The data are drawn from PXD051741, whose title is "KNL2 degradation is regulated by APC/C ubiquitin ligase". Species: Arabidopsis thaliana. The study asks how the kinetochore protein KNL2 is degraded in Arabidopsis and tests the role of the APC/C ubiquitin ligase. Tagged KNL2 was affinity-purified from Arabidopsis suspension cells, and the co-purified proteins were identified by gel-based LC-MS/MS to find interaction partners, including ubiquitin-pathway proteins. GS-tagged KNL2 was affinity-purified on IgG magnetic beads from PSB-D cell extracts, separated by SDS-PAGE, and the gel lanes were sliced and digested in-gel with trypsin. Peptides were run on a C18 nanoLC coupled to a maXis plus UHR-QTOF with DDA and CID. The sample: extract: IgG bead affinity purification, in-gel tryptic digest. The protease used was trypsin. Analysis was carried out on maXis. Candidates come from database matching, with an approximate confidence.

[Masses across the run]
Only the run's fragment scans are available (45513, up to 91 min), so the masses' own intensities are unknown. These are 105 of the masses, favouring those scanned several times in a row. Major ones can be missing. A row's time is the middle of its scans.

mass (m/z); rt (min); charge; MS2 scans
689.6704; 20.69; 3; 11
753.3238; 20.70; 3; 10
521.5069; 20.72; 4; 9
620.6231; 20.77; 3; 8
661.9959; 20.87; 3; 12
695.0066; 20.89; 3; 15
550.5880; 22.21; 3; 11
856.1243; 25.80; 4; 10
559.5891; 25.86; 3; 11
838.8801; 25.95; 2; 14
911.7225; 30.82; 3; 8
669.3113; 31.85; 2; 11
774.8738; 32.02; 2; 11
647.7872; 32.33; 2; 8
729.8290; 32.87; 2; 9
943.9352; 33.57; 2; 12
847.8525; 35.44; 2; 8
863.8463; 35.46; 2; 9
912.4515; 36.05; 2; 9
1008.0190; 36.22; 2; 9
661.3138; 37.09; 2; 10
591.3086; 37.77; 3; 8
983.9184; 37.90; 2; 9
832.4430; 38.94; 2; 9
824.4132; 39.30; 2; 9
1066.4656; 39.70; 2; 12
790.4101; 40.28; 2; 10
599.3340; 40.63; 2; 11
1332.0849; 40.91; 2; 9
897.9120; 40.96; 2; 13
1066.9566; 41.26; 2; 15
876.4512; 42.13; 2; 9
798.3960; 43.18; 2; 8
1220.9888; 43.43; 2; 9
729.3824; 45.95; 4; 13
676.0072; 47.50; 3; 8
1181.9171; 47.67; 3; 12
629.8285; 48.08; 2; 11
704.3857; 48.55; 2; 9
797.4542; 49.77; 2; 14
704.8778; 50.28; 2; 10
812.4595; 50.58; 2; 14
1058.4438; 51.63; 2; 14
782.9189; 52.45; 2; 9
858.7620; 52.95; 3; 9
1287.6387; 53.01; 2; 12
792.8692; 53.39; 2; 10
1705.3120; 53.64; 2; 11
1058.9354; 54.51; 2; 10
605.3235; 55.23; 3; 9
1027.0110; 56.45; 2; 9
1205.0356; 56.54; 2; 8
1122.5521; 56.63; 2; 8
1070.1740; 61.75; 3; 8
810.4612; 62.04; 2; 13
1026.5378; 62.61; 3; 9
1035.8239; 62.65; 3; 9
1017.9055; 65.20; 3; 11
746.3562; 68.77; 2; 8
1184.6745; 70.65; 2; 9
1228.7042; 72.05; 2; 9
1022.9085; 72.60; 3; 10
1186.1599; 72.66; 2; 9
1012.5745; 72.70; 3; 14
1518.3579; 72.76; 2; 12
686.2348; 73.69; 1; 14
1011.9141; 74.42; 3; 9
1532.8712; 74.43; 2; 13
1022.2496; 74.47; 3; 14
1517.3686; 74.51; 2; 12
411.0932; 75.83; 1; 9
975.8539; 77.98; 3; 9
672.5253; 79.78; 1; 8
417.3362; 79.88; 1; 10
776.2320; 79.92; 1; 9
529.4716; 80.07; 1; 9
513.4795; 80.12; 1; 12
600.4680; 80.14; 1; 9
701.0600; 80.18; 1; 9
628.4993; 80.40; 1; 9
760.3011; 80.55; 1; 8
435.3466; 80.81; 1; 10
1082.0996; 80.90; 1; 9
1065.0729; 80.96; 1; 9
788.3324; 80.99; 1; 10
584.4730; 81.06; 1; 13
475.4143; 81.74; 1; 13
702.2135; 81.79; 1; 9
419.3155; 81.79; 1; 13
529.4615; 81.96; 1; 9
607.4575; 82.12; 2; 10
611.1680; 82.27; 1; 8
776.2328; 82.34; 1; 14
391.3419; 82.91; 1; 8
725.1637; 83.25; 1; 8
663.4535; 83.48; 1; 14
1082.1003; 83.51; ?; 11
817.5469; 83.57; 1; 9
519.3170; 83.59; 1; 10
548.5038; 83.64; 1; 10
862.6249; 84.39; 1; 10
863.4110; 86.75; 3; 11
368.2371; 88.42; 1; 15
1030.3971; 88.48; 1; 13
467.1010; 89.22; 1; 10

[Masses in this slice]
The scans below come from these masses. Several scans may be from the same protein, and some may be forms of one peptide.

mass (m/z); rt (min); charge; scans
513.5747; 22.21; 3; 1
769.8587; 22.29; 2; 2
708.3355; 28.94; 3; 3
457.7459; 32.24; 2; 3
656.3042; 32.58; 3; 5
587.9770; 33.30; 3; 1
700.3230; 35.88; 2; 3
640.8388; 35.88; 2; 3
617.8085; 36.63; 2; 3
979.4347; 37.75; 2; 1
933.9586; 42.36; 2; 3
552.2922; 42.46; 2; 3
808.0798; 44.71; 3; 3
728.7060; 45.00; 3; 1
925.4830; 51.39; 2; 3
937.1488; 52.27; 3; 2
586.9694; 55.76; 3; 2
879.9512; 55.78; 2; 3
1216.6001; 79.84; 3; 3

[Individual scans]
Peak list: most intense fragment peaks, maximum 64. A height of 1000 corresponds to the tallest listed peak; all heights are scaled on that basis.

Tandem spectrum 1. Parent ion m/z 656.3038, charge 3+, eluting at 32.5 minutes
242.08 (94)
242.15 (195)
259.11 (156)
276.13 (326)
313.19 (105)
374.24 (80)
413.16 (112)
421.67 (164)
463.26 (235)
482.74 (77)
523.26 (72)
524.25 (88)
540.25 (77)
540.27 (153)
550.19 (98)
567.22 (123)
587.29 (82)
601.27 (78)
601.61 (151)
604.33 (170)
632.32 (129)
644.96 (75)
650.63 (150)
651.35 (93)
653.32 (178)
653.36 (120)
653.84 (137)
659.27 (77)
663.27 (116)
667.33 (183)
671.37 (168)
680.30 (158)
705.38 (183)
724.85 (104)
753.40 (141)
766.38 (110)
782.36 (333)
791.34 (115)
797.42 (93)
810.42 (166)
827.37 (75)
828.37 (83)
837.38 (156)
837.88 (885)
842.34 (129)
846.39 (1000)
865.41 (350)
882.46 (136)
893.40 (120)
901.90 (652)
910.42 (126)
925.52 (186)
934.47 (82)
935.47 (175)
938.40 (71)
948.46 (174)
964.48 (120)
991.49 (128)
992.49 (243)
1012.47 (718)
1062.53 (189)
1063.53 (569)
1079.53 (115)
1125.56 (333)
Candidates:
1. FQQDDAHIFC(cam)TTEQVK: very high
From: Threonine--tRNA ligase, mitochondrial 1 (THRRS, O04630)
Annotated peaks: {"b2-NH3": 259.11, "b2": 276.13, "y3": 374.24, "b7-NH3 2+": 413.16, "b7 2+": 421.67, "y5": 604.33, "precursor-NH3 3+": 650.63, "y11 2+": 667.33, "y6": 705.38, "y12 2+": 724.85, "y13 2+": 782.36, "y14-H2O 2+": 837.38, "y14-NH3 2+": 837.88, "b7": 842.34, "y14 2+": 846.39, "y7": 865.41, "b15-H2O 2+": 901.90, "y15 2+": 910.42, "b8-NH3": 938.40, "y8": 1012.47, "y9": 1125.56}

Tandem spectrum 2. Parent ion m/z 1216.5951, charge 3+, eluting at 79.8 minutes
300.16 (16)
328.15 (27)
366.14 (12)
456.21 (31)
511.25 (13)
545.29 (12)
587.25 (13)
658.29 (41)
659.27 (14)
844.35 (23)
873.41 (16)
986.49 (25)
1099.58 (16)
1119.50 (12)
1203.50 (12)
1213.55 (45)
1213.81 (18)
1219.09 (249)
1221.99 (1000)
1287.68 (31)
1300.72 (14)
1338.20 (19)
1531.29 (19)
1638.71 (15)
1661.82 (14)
Candidates:
1. (ac)-ADVQMADAETFAFQAEINQLLSLIINTFYSNK: high
From: hypothetical protein (AT9943_LOCUS21999, A0A7G2FJM8)
Annotated peaks: {"a3": 300.16, "b3": 328.15, "b4": 456.21, "y4": 511.25, "b5": 587.25, "b6": 658.29, "b8": 844.35, "y7": 873.41, "y8": 986.49, "y9": 1099.58, "b11-H2O": 1203.50, "y22 2+": 1287.68, "y23 2+": 1338.20, "y27 2+": 1531.29, "b15": 1638.71}

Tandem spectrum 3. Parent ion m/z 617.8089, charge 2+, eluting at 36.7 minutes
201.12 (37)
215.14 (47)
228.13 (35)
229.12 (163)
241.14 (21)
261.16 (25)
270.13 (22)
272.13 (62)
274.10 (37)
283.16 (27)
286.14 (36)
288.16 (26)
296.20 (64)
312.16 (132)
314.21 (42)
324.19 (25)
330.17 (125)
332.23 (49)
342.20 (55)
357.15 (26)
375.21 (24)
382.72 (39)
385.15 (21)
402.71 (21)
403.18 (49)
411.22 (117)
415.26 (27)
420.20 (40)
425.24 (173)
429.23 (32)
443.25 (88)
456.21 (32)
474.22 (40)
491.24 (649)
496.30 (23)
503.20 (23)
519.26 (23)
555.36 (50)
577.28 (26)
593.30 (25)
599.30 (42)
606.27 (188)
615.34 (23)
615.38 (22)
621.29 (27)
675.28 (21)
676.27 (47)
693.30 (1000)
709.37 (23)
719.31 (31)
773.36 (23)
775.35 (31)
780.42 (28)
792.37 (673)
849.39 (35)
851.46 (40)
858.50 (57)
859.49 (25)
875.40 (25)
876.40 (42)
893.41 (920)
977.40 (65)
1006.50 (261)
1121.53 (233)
Candidates:
1. IDITVSDAMNR: very high
From: Threonine--tRNA ligase, mitochondrial 1 (THRRS, O04630)
Annotated peaks: {"a2": 201.12, "internal IT": 215.14, "b2": 229.12, "y2-NH3": 272.13, "internal SDA": 274.10, "internal TVS": 288.16, "internal DIT-H2O": 312.16, "a3": 314.21, "b3-H2O": 324.19, "internal DIT": 330.17, "b3": 342.20, "y3-NH3": 403.18, "y3": 420.20, "b4-H2O": 425.24, "internal DITV": 429.23, "b4": 443.25, "y4-NH3": 474.22, "y4": 491.24, "y5": 606.27, "y6-H2O": 675.28, "y6-NH3": 676.27, "y6": 693.30, "y7": 792.37, "y8-H2O": 875.40, "y8-NH3": 876.40, "y8": 893.41, "y9": 1006.50, "y10": 1121.53}

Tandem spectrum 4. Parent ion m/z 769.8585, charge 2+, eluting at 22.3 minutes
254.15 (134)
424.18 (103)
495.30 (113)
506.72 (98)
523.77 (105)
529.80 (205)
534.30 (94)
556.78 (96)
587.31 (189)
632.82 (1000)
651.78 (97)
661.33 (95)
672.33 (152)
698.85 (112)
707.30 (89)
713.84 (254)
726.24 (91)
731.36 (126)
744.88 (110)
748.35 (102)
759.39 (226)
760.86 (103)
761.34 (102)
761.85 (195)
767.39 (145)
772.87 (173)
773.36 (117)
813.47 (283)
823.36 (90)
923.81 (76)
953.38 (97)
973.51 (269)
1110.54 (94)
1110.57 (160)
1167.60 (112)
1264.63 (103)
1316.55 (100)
Candidates:
1. NC(cam)PGHC(cam)LIFQHR: very high
From: Threonine--tRNA ligase, mitochondrial 1 (THRRS, O04630)
Annotated peaks: {"y4": 587.31, "y10 2+": 632.82, "b6": 726.24, "precursor-H2O 2+": 760.86, "precursor-NH3 2+": 761.34, "y6": 813.47, "y7": 973.51, "y8": 1110.57, "y9": 1167.60, "y10": 1264.63}

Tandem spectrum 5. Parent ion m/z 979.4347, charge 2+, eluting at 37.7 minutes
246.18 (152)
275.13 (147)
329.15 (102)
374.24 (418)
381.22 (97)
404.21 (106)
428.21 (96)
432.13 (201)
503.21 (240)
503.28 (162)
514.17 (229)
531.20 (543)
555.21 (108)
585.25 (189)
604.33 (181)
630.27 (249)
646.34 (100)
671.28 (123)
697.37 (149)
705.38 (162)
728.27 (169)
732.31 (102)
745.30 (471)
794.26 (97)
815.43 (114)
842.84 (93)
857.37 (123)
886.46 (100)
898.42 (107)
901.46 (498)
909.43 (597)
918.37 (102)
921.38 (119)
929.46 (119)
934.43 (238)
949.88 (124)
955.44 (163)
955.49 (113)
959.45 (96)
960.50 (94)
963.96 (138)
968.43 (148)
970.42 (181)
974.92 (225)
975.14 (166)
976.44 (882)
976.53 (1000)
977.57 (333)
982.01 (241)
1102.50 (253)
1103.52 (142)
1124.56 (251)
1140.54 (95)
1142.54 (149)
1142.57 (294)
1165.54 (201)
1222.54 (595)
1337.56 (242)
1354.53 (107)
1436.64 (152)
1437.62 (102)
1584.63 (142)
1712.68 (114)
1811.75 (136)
Compared with scan 1, this peptide measures about 9.03 Da lighter. Recurring here: scan 1's y3, y5 and y6.
Candidates:
1. FQQDDAHIFC(triox)TTEQVK: high
From: Threonine--tRNA ligase, mitochondrial 1 (THRRS, O04630)
Annotated peaks: {"y2": 246.18, "y3": 374.24, "y4": 503.28, "y5": 604.33, "y6": 705.38, "b8": 955.44, "precursor-H2O 2+": 970.42, "b9": 1102.50, "b11": 1354.53, "b13": 1584.63, "b14": 1712.68, "b15": 1811.75}

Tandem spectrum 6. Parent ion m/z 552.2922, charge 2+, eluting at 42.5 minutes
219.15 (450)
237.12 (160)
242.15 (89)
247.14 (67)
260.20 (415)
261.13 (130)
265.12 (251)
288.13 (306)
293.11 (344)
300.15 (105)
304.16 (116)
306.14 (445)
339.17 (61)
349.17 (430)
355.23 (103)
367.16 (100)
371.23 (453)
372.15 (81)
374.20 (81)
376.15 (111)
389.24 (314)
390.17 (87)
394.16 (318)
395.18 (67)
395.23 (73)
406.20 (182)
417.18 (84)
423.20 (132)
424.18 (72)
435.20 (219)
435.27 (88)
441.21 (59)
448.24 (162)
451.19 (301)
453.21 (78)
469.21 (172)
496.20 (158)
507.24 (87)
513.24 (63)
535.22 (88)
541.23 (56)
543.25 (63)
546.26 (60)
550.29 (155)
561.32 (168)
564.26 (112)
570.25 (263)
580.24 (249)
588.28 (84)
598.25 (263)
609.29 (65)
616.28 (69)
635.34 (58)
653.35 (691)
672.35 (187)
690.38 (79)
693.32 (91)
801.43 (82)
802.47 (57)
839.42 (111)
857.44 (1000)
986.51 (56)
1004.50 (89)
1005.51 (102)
Candidates:
1. VFGFTYELK: very high
From: Threonine--tRNA ligase, mitochondrial 1 (THRRS, O04630)
Annotated peaks: {"a2": 219.15, "b2": 247.14, "y2": 260.20, "internal GFT-H2O": 288.13, "b3": 304.16, "internal GFT": 306.14, "y3-H2O": 371.23, "internal TYE-H2O": 376.15, "y3": 389.24, "internal TYE": 394.16, "internal YEL": 406.20, "internal FGFT": 453.21, "internal GFTY": 469.21, "internal TYEL": 507.24, "y5-H2O": 635.34, "y5": 653.35, "y7-H2O": 839.42, "y7": 857.44, "y8-H2O": 986.51, "y8": 1004.50}

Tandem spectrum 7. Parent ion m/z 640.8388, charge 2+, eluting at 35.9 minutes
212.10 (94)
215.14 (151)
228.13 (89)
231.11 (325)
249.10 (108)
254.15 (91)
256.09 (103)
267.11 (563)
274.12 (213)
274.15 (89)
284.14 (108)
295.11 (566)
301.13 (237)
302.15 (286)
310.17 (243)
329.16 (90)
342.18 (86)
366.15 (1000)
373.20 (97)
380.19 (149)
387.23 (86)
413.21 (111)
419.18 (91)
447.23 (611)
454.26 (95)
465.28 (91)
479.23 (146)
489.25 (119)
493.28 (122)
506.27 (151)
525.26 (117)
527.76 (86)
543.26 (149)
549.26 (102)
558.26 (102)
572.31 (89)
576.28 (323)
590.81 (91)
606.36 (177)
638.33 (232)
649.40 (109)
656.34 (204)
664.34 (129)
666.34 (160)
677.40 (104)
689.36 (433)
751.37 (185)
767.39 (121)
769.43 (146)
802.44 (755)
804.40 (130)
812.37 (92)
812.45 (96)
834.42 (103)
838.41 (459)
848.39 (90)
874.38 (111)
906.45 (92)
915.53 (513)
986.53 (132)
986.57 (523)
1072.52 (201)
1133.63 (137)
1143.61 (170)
Candidates:
1. M(ox)FAILLEHYK: very high
From: Threonine--tRNA ligase, mitochondrial 1 (THRRS, O04630) (or a close relative)
Annotated peaks: {"b2-CH4SO": 231.11, "a2": 267.11, "b2": 295.11, "internal HY": 301.13, "b3-CH4SO": 302.15, "y2": 310.17, "b3": 366.15, "internal LEH": 380.19, "y3": 447.23, "b4": 479.23, "internal LLEH": 493.28, "internal LEHY": 543.26, "y4-H2O": 558.26, "y4": 576.28, "y5": 689.36, "y6": 802.44, "y7": 915.53, "y8": 986.57, "y9": 1133.63}

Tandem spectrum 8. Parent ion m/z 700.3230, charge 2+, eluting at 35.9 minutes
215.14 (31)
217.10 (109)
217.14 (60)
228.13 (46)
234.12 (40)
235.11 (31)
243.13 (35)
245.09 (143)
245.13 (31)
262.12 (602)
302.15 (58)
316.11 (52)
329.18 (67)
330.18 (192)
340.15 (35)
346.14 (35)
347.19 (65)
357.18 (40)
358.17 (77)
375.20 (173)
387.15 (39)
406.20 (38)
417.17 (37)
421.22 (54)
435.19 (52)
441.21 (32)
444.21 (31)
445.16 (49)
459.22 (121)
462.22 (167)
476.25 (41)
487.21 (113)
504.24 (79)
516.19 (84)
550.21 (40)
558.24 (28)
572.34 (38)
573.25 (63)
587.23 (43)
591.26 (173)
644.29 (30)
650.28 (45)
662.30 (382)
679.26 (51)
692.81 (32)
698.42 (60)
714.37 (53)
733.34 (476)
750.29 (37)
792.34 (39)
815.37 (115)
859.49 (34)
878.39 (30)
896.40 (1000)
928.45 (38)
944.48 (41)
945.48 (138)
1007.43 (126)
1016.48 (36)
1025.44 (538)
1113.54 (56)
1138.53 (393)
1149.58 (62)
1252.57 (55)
Candidates:
1. FNLEYAAEDEAK: very high
From: Threonine--tRNA ligase, mitochondrial 1 (THRRS, O04630)
Annotated peaks: {"internal LE-CO": 215.14, "internal NL": 228.13, "a2": 234.12, "internal YA": 235.11, "internal LE": 243.13, "b2-NH3": 245.09, "b2": 262.12, "internal AED": 316.11, "y3-H2O": 329.18, "y3": 347.19, "internal NLE": 357.18, "b3-NH3": 358.17, "b3": 375.20, "internal AAED": 387.15, "internal LEY": 406.20, "internal EYAA": 435.19, "y4-H2O": 444.21, "internal AEDE": 445.16, "y4": 462.22, "a4": 476.25, "b4-NH3": 487.21, "b4": 504.24, "y5-H2O": 573.25, "y5": 591.26, "y6-H2O": 644.29, "b5-NH3": 650.28, "y6": 662.30, "y7": 733.34, "y8-H2O": 878.39, "y8": 896.40, "y9-H2O": 1007.43, "y9": 1025.44, "y10": 1138.53, "y11": 1252.57}

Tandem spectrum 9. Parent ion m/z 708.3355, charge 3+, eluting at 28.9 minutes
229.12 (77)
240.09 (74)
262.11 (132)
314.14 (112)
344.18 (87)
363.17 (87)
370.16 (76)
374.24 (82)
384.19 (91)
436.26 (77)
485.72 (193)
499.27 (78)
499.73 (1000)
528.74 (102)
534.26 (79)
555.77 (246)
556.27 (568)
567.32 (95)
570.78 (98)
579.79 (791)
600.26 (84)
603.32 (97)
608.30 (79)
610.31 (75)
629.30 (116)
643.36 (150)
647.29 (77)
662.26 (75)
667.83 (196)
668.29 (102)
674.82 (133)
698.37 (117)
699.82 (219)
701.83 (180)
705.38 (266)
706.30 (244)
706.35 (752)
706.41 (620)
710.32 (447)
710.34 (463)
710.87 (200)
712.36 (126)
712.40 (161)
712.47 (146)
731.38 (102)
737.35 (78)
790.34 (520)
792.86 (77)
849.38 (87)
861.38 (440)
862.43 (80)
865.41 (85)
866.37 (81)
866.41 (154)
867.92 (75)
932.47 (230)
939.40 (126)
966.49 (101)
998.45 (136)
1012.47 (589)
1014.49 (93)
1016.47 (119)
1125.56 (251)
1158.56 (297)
Compared with scan 1, the neutral mass is about 156.10 Da heavier. Shared peaks include scan 1's y3, y6, y7, y8 and y9. Shifted by that mass, divided by the ion's charge: that scan's b7 to 998.45 (b8 here), b7 2+ to 499.73 (b8 2+ here).
Candidates:
1. RFQQDDAHIFC(cam)TTEQVK: very high
From: Threonine--tRNA ligase, mitochondrial 1 (THRRS, O04630)
Annotated peaks: {"y3": 374.24, "b8 2+": 499.73, "b9 2+": 556.27, "y6": 705.38, "b6": 790.34, "b7": 861.38, "y7": 865.41, "b14-H2O 2+": 866.37, "b15 2+": 939.40, "b8": 998.45, "y8": 1012.47, "y9": 1125.56}

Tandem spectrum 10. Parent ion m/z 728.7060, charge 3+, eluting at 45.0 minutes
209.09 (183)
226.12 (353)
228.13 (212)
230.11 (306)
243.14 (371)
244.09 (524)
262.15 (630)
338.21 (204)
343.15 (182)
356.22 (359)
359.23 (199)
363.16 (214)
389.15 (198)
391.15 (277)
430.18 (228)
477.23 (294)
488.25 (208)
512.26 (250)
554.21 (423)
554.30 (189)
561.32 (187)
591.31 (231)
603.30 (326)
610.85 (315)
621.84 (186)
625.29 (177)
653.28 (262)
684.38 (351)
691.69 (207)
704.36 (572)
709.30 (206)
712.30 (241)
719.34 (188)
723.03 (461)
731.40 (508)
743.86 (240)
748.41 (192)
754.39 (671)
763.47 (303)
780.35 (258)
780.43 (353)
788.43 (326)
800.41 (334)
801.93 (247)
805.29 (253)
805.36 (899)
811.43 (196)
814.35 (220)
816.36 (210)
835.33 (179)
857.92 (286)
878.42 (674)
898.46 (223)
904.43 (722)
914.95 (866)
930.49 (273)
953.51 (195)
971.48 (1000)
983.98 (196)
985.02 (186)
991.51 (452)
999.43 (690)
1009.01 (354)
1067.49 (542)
Candidates:
1. NKLNDLEDALQQAKEDLAR: high
Annotated peaks: {"b2-NH3": 226.12, "b2": 243.14, "b3-H2O": 338.21, "b3": 356.22, "y3": 359.23, "y5": 603.30, "y11 2+": 621.84, "precursor-NH3 3+": 723.03, "y6": 731.40, "y13 2+": 743.86, "y14 2+": 800.41, "y15 2+": 857.92, "b16-H2O 2+": 904.43, "y16 2+": 914.95, "y8": 930.49, "y17 2+": 971.48}

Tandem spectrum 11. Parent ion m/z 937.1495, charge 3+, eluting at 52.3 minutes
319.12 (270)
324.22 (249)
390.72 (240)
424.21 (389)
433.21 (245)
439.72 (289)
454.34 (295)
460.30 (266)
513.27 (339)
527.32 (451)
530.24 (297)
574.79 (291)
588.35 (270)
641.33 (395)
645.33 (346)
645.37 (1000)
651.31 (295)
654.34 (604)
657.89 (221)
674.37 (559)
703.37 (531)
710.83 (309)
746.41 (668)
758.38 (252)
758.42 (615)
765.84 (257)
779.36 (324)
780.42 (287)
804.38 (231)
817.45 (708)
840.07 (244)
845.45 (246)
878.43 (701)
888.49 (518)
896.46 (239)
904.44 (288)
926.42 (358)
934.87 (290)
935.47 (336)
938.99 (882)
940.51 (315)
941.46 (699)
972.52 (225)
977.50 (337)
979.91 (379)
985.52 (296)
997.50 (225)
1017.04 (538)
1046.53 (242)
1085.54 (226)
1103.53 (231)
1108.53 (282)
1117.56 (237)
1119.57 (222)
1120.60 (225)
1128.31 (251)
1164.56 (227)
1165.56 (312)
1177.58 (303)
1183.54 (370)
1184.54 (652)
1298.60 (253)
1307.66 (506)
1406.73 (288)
Candidates:
1. EAQLAQYNYILVVGETEAATGQVSVR: high
From: Threonine--tRNA ligase, mitochondrial 1 (THRRS, O04630)
Annotated peaks: {"b4-H2O": 424.21, "b5": 513.27, "y5": 588.35, "b6": 641.33, "y6": 645.37, "y7": 746.41, "b7": 804.38, "y8": 817.45, "y9": 888.49, "b11": 1307.66, "b12": 1406.73}

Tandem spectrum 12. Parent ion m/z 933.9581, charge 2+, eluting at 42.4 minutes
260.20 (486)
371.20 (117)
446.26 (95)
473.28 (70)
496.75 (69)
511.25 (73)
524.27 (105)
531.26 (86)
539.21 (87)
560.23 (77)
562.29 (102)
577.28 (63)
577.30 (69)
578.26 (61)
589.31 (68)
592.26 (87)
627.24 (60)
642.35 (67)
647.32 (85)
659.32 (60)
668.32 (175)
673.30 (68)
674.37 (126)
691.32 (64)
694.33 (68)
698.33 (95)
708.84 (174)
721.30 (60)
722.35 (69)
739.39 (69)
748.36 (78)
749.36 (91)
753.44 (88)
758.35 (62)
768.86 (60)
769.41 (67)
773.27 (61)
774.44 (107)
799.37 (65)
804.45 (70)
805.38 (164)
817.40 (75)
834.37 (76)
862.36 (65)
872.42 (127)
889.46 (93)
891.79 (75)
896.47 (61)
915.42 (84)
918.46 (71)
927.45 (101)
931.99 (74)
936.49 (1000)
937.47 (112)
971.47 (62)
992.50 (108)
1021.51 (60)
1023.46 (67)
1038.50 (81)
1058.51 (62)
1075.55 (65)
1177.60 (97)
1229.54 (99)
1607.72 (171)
Candidates:
1. YLGDLETWDKAEADLK: high
From: Threonine--tRNA ligase, mitochondrial 1 (THRRS, O04630)
Annotated peaks: {"y2": 260.20, "y4": 446.26, "internal TWDK": 531.26, "b5": 562.29, "b6": 691.32, "y7": 774.44, "y8-NH3": 872.42, "y8": 889.46, "y9-NH3": 1058.51, "y9": 1075.55, "b14": 1607.72}

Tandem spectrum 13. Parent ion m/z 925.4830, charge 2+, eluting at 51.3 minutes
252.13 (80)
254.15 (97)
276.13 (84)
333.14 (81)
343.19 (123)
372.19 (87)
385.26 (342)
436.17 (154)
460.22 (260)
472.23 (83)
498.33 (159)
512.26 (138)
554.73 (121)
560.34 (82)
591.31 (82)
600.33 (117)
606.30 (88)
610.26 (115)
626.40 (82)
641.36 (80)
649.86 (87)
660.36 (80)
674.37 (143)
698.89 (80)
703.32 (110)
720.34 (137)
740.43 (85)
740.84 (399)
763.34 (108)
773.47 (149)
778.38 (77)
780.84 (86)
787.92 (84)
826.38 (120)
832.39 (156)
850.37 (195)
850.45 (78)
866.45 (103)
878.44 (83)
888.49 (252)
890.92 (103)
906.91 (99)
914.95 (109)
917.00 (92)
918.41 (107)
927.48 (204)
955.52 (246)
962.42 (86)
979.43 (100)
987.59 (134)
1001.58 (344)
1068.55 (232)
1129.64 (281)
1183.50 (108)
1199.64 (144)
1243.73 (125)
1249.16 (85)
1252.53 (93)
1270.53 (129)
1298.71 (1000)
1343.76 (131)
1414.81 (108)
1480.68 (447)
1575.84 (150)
Candidates:
1. FQC(cam)ATLQLDFQLPIR: very high
From: Threonine--tRNA ligase, mitochondrial 1 (THRRS, O04630)
Annotated peaks: {"b2": 276.13, "y3": 385.26, "b3": 436.17, "y4": 498.33, "y5": 626.40, "y12-H2O 2+": 698.89, "b6-H2O": 703.32, "y6": 773.47, "y13 2+": 787.92, "y7": 888.49, "y8": 1001.58, "y9": 1129.64, "y11": 1343.76, "y12": 1414.81}

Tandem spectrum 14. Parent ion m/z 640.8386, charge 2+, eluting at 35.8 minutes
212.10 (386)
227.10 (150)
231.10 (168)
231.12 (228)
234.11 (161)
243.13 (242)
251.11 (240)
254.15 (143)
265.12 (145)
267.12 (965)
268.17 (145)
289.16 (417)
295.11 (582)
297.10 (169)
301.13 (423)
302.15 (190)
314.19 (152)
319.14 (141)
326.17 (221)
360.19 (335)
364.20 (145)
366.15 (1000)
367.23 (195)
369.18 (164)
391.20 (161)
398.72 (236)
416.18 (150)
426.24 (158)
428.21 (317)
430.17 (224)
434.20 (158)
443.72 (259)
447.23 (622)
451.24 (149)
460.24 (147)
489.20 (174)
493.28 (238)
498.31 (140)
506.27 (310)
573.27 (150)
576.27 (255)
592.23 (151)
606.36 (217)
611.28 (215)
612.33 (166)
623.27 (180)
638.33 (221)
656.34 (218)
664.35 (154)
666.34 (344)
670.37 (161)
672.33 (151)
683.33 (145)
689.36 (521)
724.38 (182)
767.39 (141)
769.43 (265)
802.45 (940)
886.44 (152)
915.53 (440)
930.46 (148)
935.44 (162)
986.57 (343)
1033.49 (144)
Same precursor as scan 7 and at about the same time. Recurring here: that scan's b2, b3, y3, y4, y5, y6, y7 and y8.
Candidates:
1. M(ox)FAILLEHYK: very high
From: Threonine--tRNA ligase, mitochondrial 1 (THRRS, O04630) (or a close relative)
Annotated peaks: {"a2": 267.12, "b2": 295.11, "b3-CH4SO": 302.15, "b3": 366.15, "internal EHY": 430.17, "y3": 447.23, "internal LLEH": 493.28, "y4": 576.27, "y5-NH3": 672.33, "y5": 689.36, "y6": 802.45, "y7": 915.53, "y8": 986.57}

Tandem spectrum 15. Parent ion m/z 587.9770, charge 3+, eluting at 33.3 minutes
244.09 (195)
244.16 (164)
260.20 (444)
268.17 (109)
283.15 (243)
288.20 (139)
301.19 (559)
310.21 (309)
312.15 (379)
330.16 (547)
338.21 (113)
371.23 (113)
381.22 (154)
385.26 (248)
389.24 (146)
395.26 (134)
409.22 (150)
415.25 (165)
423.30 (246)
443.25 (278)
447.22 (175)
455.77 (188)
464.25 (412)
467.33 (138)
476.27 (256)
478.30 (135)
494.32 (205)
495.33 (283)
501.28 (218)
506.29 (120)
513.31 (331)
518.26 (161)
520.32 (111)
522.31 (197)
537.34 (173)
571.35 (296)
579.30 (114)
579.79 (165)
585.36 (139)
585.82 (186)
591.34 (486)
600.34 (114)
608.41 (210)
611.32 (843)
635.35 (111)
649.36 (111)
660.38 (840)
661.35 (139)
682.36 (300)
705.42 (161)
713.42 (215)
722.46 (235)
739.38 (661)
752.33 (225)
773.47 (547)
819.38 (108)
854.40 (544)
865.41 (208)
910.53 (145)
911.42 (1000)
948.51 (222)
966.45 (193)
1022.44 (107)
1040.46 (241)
Candidates:
1. GKPLVLNEGDGAFYGPK: very high
From: Threonine--tRNA ligase, mitochondrial 1 (THRRS, O04630)
Annotated peaks: {"internal DGA": 244.09, "y2": 244.16, "y3": 301.19, "internal PLV": 310.21, "internal PLVL": 423.30, "y4": 464.25, "a5": 467.33, "b5-NH3": 478.30, "b5": 495.33, "internal PLVLN": 537.34, "b6": 608.41, "y5": 611.32, "y6": 682.36, "b7-NH3": 705.42, "b7": 722.46, "y7": 739.38, "y8": 854.40, "y9": 911.42, "y10": 1040.46}

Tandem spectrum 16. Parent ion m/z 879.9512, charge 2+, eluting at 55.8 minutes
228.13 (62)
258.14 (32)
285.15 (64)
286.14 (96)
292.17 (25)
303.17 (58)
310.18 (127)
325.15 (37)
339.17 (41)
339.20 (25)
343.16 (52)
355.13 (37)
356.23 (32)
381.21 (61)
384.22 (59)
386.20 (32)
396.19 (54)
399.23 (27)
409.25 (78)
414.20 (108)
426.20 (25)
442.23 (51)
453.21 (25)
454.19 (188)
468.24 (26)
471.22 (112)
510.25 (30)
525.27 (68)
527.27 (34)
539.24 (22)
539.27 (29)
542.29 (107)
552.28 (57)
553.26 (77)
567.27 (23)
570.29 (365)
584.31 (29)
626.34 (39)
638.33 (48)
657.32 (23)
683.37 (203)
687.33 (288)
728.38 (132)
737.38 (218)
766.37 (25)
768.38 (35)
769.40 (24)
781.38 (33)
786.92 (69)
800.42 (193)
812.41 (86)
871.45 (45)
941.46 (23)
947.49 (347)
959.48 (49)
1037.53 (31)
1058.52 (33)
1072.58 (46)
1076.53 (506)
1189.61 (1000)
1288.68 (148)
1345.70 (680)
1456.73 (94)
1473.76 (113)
Candidates:
1. GEVQGVLEFIDYVYK: very high
From: Threonine--tRNA ligase, mitochondrial 1 (THRRS, O04630)
Annotated peaks: {"internal VQ": 228.13, "a3": 258.14, "b3": 286.14, "y2-H2O": 292.17, "y2": 310.18, "a4": 386.20, "b4-H2O": 396.19, "internal GVLE": 399.23, "y3": 409.25, "b4": 414.20, "internal YVY": 426.20, "b5-H2O": 453.21, "b5-NH3": 454.19, "b5": 471.22, "a6": 542.29, "b6-H2O": 552.28, "b6-NH3": 553.26, "b6": 570.29, "b7": 683.37, "y5": 687.33, "y12-H2O 2+": 728.38, "y12 2+": 737.38, "y13 2+": 786.92, "y6": 800.42, "b8": 812.41, "y7": 947.49, "b9": 959.48, "y8-H2O": 1058.52, "y8": 1076.53, "y9": 1189.61, "y10": 1288.68, "y11": 1345.70, "y12-NH3": 1456.73, "y12": 1473.76}

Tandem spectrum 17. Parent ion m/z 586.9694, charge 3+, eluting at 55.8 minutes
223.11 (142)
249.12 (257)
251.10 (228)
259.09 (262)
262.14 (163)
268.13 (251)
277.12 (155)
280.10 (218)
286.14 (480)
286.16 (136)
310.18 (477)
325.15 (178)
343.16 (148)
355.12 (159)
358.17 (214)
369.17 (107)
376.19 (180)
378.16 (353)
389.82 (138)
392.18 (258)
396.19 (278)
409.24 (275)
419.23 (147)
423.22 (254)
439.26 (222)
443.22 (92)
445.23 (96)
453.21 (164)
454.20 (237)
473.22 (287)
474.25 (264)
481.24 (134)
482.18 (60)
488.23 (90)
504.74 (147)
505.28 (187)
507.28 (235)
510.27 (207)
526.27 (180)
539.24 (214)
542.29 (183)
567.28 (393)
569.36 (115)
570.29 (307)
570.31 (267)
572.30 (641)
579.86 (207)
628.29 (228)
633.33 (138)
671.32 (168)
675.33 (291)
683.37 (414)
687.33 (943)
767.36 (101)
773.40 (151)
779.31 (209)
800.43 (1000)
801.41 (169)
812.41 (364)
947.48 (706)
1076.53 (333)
The same neutral mass as scan 16, in a different charge state and at about the same time. The peaks in common include that scan's b7, b8, y2, y3, y5, y6, y7 and y8.
Candidates:
1. GEVQGVLEFIDYVYK: very high
From: Threonine--tRNA ligase, mitochondrial 1 (THRRS, O04630)
Annotated peaks: {"b3-H2O": 268.13, "internal EF": 277.12, "b3": 286.14, "y2": 310.18, "internal FID": 376.19, "internal DYV": 378.16, "b4-H2O": 396.19, "y3": 409.24, "b5-H2O": 453.21, "b5-NH3": 454.20, "y7 2+": 474.25, "a6": 542.29, "b6": 570.29, "y4": 572.30, "b7": 683.37, "y5": 687.33, "y6": 800.43, "b8": 812.41, "y7": 947.48, "y8": 1076.53}

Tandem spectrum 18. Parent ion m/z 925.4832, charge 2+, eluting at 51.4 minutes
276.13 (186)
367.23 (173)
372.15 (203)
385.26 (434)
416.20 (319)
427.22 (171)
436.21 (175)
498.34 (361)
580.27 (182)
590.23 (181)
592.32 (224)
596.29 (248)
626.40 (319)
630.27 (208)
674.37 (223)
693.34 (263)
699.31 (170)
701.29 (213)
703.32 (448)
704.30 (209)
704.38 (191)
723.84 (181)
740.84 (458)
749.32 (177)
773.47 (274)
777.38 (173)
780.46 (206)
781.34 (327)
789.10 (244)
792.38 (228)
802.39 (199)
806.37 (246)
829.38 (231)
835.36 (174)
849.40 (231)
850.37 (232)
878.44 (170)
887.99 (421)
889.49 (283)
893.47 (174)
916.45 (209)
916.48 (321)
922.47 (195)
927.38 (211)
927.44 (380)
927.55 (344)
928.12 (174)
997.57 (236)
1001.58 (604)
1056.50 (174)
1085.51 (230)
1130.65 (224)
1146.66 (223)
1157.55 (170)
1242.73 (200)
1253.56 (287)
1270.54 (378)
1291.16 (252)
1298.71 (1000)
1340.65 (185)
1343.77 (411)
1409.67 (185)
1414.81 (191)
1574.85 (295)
The same precursor as scan 13 and at about the same time. Recurring here: that scan's b2, y3, y4, y5, y6, y8, y11 and y12.
Candidates:
1. FQC(cam)ATLQLDFQLPIR: very high
From: Threonine--tRNA ligase, mitochondrial 1 (THRRS, O04630)
Annotated peaks: {"b2": 276.13, "y3": 385.26, "y4": 498.34, "b5-H2O": 590.23, "y5": 626.40, "b6-H2O": 703.32, "b6-NH3": 704.30, "y6": 773.47, "b7": 849.40, "precursor-H2O 2+": 916.48, "y8": 1001.58, "y10": 1242.73, "y11": 1343.77, "y12": 1414.81, "y13": 1574.85}

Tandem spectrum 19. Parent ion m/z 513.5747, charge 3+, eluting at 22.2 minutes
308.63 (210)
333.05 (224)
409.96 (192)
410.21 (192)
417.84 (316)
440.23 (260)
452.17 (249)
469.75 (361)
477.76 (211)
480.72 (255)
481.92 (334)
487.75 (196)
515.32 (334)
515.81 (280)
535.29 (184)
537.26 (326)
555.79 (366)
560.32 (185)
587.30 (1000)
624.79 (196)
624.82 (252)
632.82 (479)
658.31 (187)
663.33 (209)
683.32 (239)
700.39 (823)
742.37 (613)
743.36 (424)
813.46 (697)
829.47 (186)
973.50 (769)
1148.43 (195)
The same neutral mass as scan 4, at another charge and at about the same time. Shared peaks include scan 4's y4, y6, y7 and y10 2+.
Candidates:
1. NC(cam)PGHC(cam)LIFQHR: very high
From: Threonine--tRNA ligase, mitochondrial 1 (THRRS, O04630)
Annotated peaks: {"y3": 440.23, "internal C(cam)PGH": 452.17, "y8 2+": 555.79, "y4": 587.30, "y10 2+": 632.82, "y5": 700.39, "y6": 813.46, "y7": 973.50}

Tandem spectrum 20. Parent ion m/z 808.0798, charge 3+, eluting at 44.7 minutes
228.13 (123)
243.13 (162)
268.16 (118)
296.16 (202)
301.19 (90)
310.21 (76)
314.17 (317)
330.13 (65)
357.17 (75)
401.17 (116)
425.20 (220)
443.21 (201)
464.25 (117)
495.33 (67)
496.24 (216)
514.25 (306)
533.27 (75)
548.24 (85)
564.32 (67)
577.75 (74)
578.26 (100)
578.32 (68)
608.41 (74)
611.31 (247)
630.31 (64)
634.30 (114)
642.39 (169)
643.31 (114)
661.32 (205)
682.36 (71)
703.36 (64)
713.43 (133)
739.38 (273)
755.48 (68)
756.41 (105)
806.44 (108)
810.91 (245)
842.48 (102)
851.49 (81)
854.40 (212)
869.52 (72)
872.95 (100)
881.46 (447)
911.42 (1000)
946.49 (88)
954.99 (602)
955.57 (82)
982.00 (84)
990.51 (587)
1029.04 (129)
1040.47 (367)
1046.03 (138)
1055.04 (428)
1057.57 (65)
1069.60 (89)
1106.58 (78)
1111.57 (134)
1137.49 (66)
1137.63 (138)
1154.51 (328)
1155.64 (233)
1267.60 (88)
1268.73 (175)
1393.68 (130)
Compared with scan 15, the neutral mass is about 660.31 Da heavier. Shared peaks include that scan's y3, y4, y5, y6, y7, y8, y9 and y10. Shifted by that mass: scan 15's b5 to 1155.64 (b11 here), b6 to 1268.73 (b12 here).
Candidates:
1. EAIEAFGKPLVLNEGDGAFYGPK: very high
From: Threonine--tRNA ligase, mitochondrial 1 (THRRS, O04630)
Annotated peaks: {"internal LN": 228.13, "internal IE": 243.13, "b3-H2O": 296.16, "y3": 301.19, "internal PLV": 310.21, "b3": 314.17, "internal LNE": 357.17, "b4-H2O": 425.20, "b4": 443.21, "y4": 464.25, "b5-H2O": 496.24, "b5": 514.25, "y11 2+": 577.75, "y11 2+ M+1": 578.26, "b11 2+": 578.32, "y5": 611.31, "y12 2+": 634.30, "b6-H2O": 643.31, "b6": 661.32, "y6": 682.36, "y7": 739.38, "b14 2+": 756.41, "y8": 854.40, "y17-NH3 2+": 872.95, "y17 2+": 881.46, "y9": 911.42, "y18-NH3 2+": 946.49, "y18 2+": 954.99, "y19-NH3 2+": 982.00, "y19 2+": 990.51, "y10": 1040.47, "y20-H2O 2+": 1046.03, "y20 2+": 1055.04, "y21 2+": 1111.57, "y11-NH3": 1137.49, "b11-H2O": 1137.63, "y11": 1154.51, "b11": 1155.64, "y12": 1267.60, "b12": 1268.73}

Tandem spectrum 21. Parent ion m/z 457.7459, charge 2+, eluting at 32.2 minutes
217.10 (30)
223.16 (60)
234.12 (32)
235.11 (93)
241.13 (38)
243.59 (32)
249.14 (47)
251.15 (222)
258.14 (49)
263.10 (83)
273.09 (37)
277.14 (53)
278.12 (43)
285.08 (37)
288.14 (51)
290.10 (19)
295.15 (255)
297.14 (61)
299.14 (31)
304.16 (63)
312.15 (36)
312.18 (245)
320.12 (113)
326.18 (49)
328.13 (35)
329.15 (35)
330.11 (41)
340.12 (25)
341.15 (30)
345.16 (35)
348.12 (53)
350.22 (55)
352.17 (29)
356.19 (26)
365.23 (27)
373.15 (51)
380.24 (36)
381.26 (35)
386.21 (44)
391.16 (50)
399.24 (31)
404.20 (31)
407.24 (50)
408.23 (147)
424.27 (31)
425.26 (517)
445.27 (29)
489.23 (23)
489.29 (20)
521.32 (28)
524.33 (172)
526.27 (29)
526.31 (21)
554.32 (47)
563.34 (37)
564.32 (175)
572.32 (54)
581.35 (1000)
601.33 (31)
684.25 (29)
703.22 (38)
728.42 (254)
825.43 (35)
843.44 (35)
Candidates:
1. ADFGVLHR: very high
From: Threonine--tRNA ligase, mitochondrial 1 (THRRS, O04630)
Annotated peaks: {"internal DF-CO": 235.11, "internal DF": 263.10, "y2-NH3": 295.15, "internal FGV": 304.16, "y2": 312.18, "internal DFG": 320.12, "internal VLH": 350.22, "y6-NH3 2+": 356.19, "b4-H2O": 373.15, "b4": 391.16, "y3-NH3": 408.23, "y3": 425.26, "y4": 524.33, "y5-NH3": 564.32, "y5": 581.35, "y6": 728.42, "y7-H2O": 825.43, "y7": 843.44}

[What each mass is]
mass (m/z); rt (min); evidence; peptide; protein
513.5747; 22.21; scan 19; NC(cam)PGHC(cam)LIFQHR; THRRS
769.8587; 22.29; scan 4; NC(cam)PGHC(cam)LIFQHR; THRRS
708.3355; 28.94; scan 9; RFQQDDAHIFC(cam)TTEQVK; THRRS
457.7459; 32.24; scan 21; ADFGVLHR; THRRS
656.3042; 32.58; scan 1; FQQDDAHIFC(cam)TTEQVK; THRRS
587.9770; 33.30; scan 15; GKPLVLNEGDGAFYGPK; THRRS
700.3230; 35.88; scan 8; FNLEYAAEDEAK; THRRS
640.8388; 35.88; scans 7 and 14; M(ox)FAILLEHYK; THRRS (or a close relative)
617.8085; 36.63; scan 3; IDITVSDAMNR; THRRS
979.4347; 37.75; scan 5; FQQDDAHIFC(triox)TTEQVK; THRRS
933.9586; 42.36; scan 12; YLGDLETWDKAEADLK; THRRS
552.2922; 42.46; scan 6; VFGFTYELK; THRRS
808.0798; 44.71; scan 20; EAIEAFGKPLVLNEGDGAFYGPK; THRRS
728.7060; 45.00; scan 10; NKLNDLEDALQQAKEDLAR; -
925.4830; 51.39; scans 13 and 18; FQC(cam)ATLQLDFQLPIR; THRRS
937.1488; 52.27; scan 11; EAQLAQYNYILVVGETEAATGQVSVR; THRRS
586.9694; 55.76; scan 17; GEVQGVLEFIDYVYK; THRRS
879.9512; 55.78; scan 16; GEVQGVLEFIDYVYK; THRRS
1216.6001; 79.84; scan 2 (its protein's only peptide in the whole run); (ac)-ADVQMADAETFAFQAEINQLLSLIINTFYSNK; hypothetical protein (A0A7G2FJM8) (rests on one peptide)

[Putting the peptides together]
- Scans 1, 3, 4, 5, 6, 7, 8, 9, 11, 12, 13, 14, 15, 16, 17, 18, 19, 20 and 21: 14 peptides of Threonine--tRNA ligase, mitochondrial 1 (THRRS, O04630). These scans cover residues 406-417, 429-436, 451-491, 499-548, 550-576, 594-603 and 657-682 of its 709 residues. 1 of the peptides could also come from a close relative.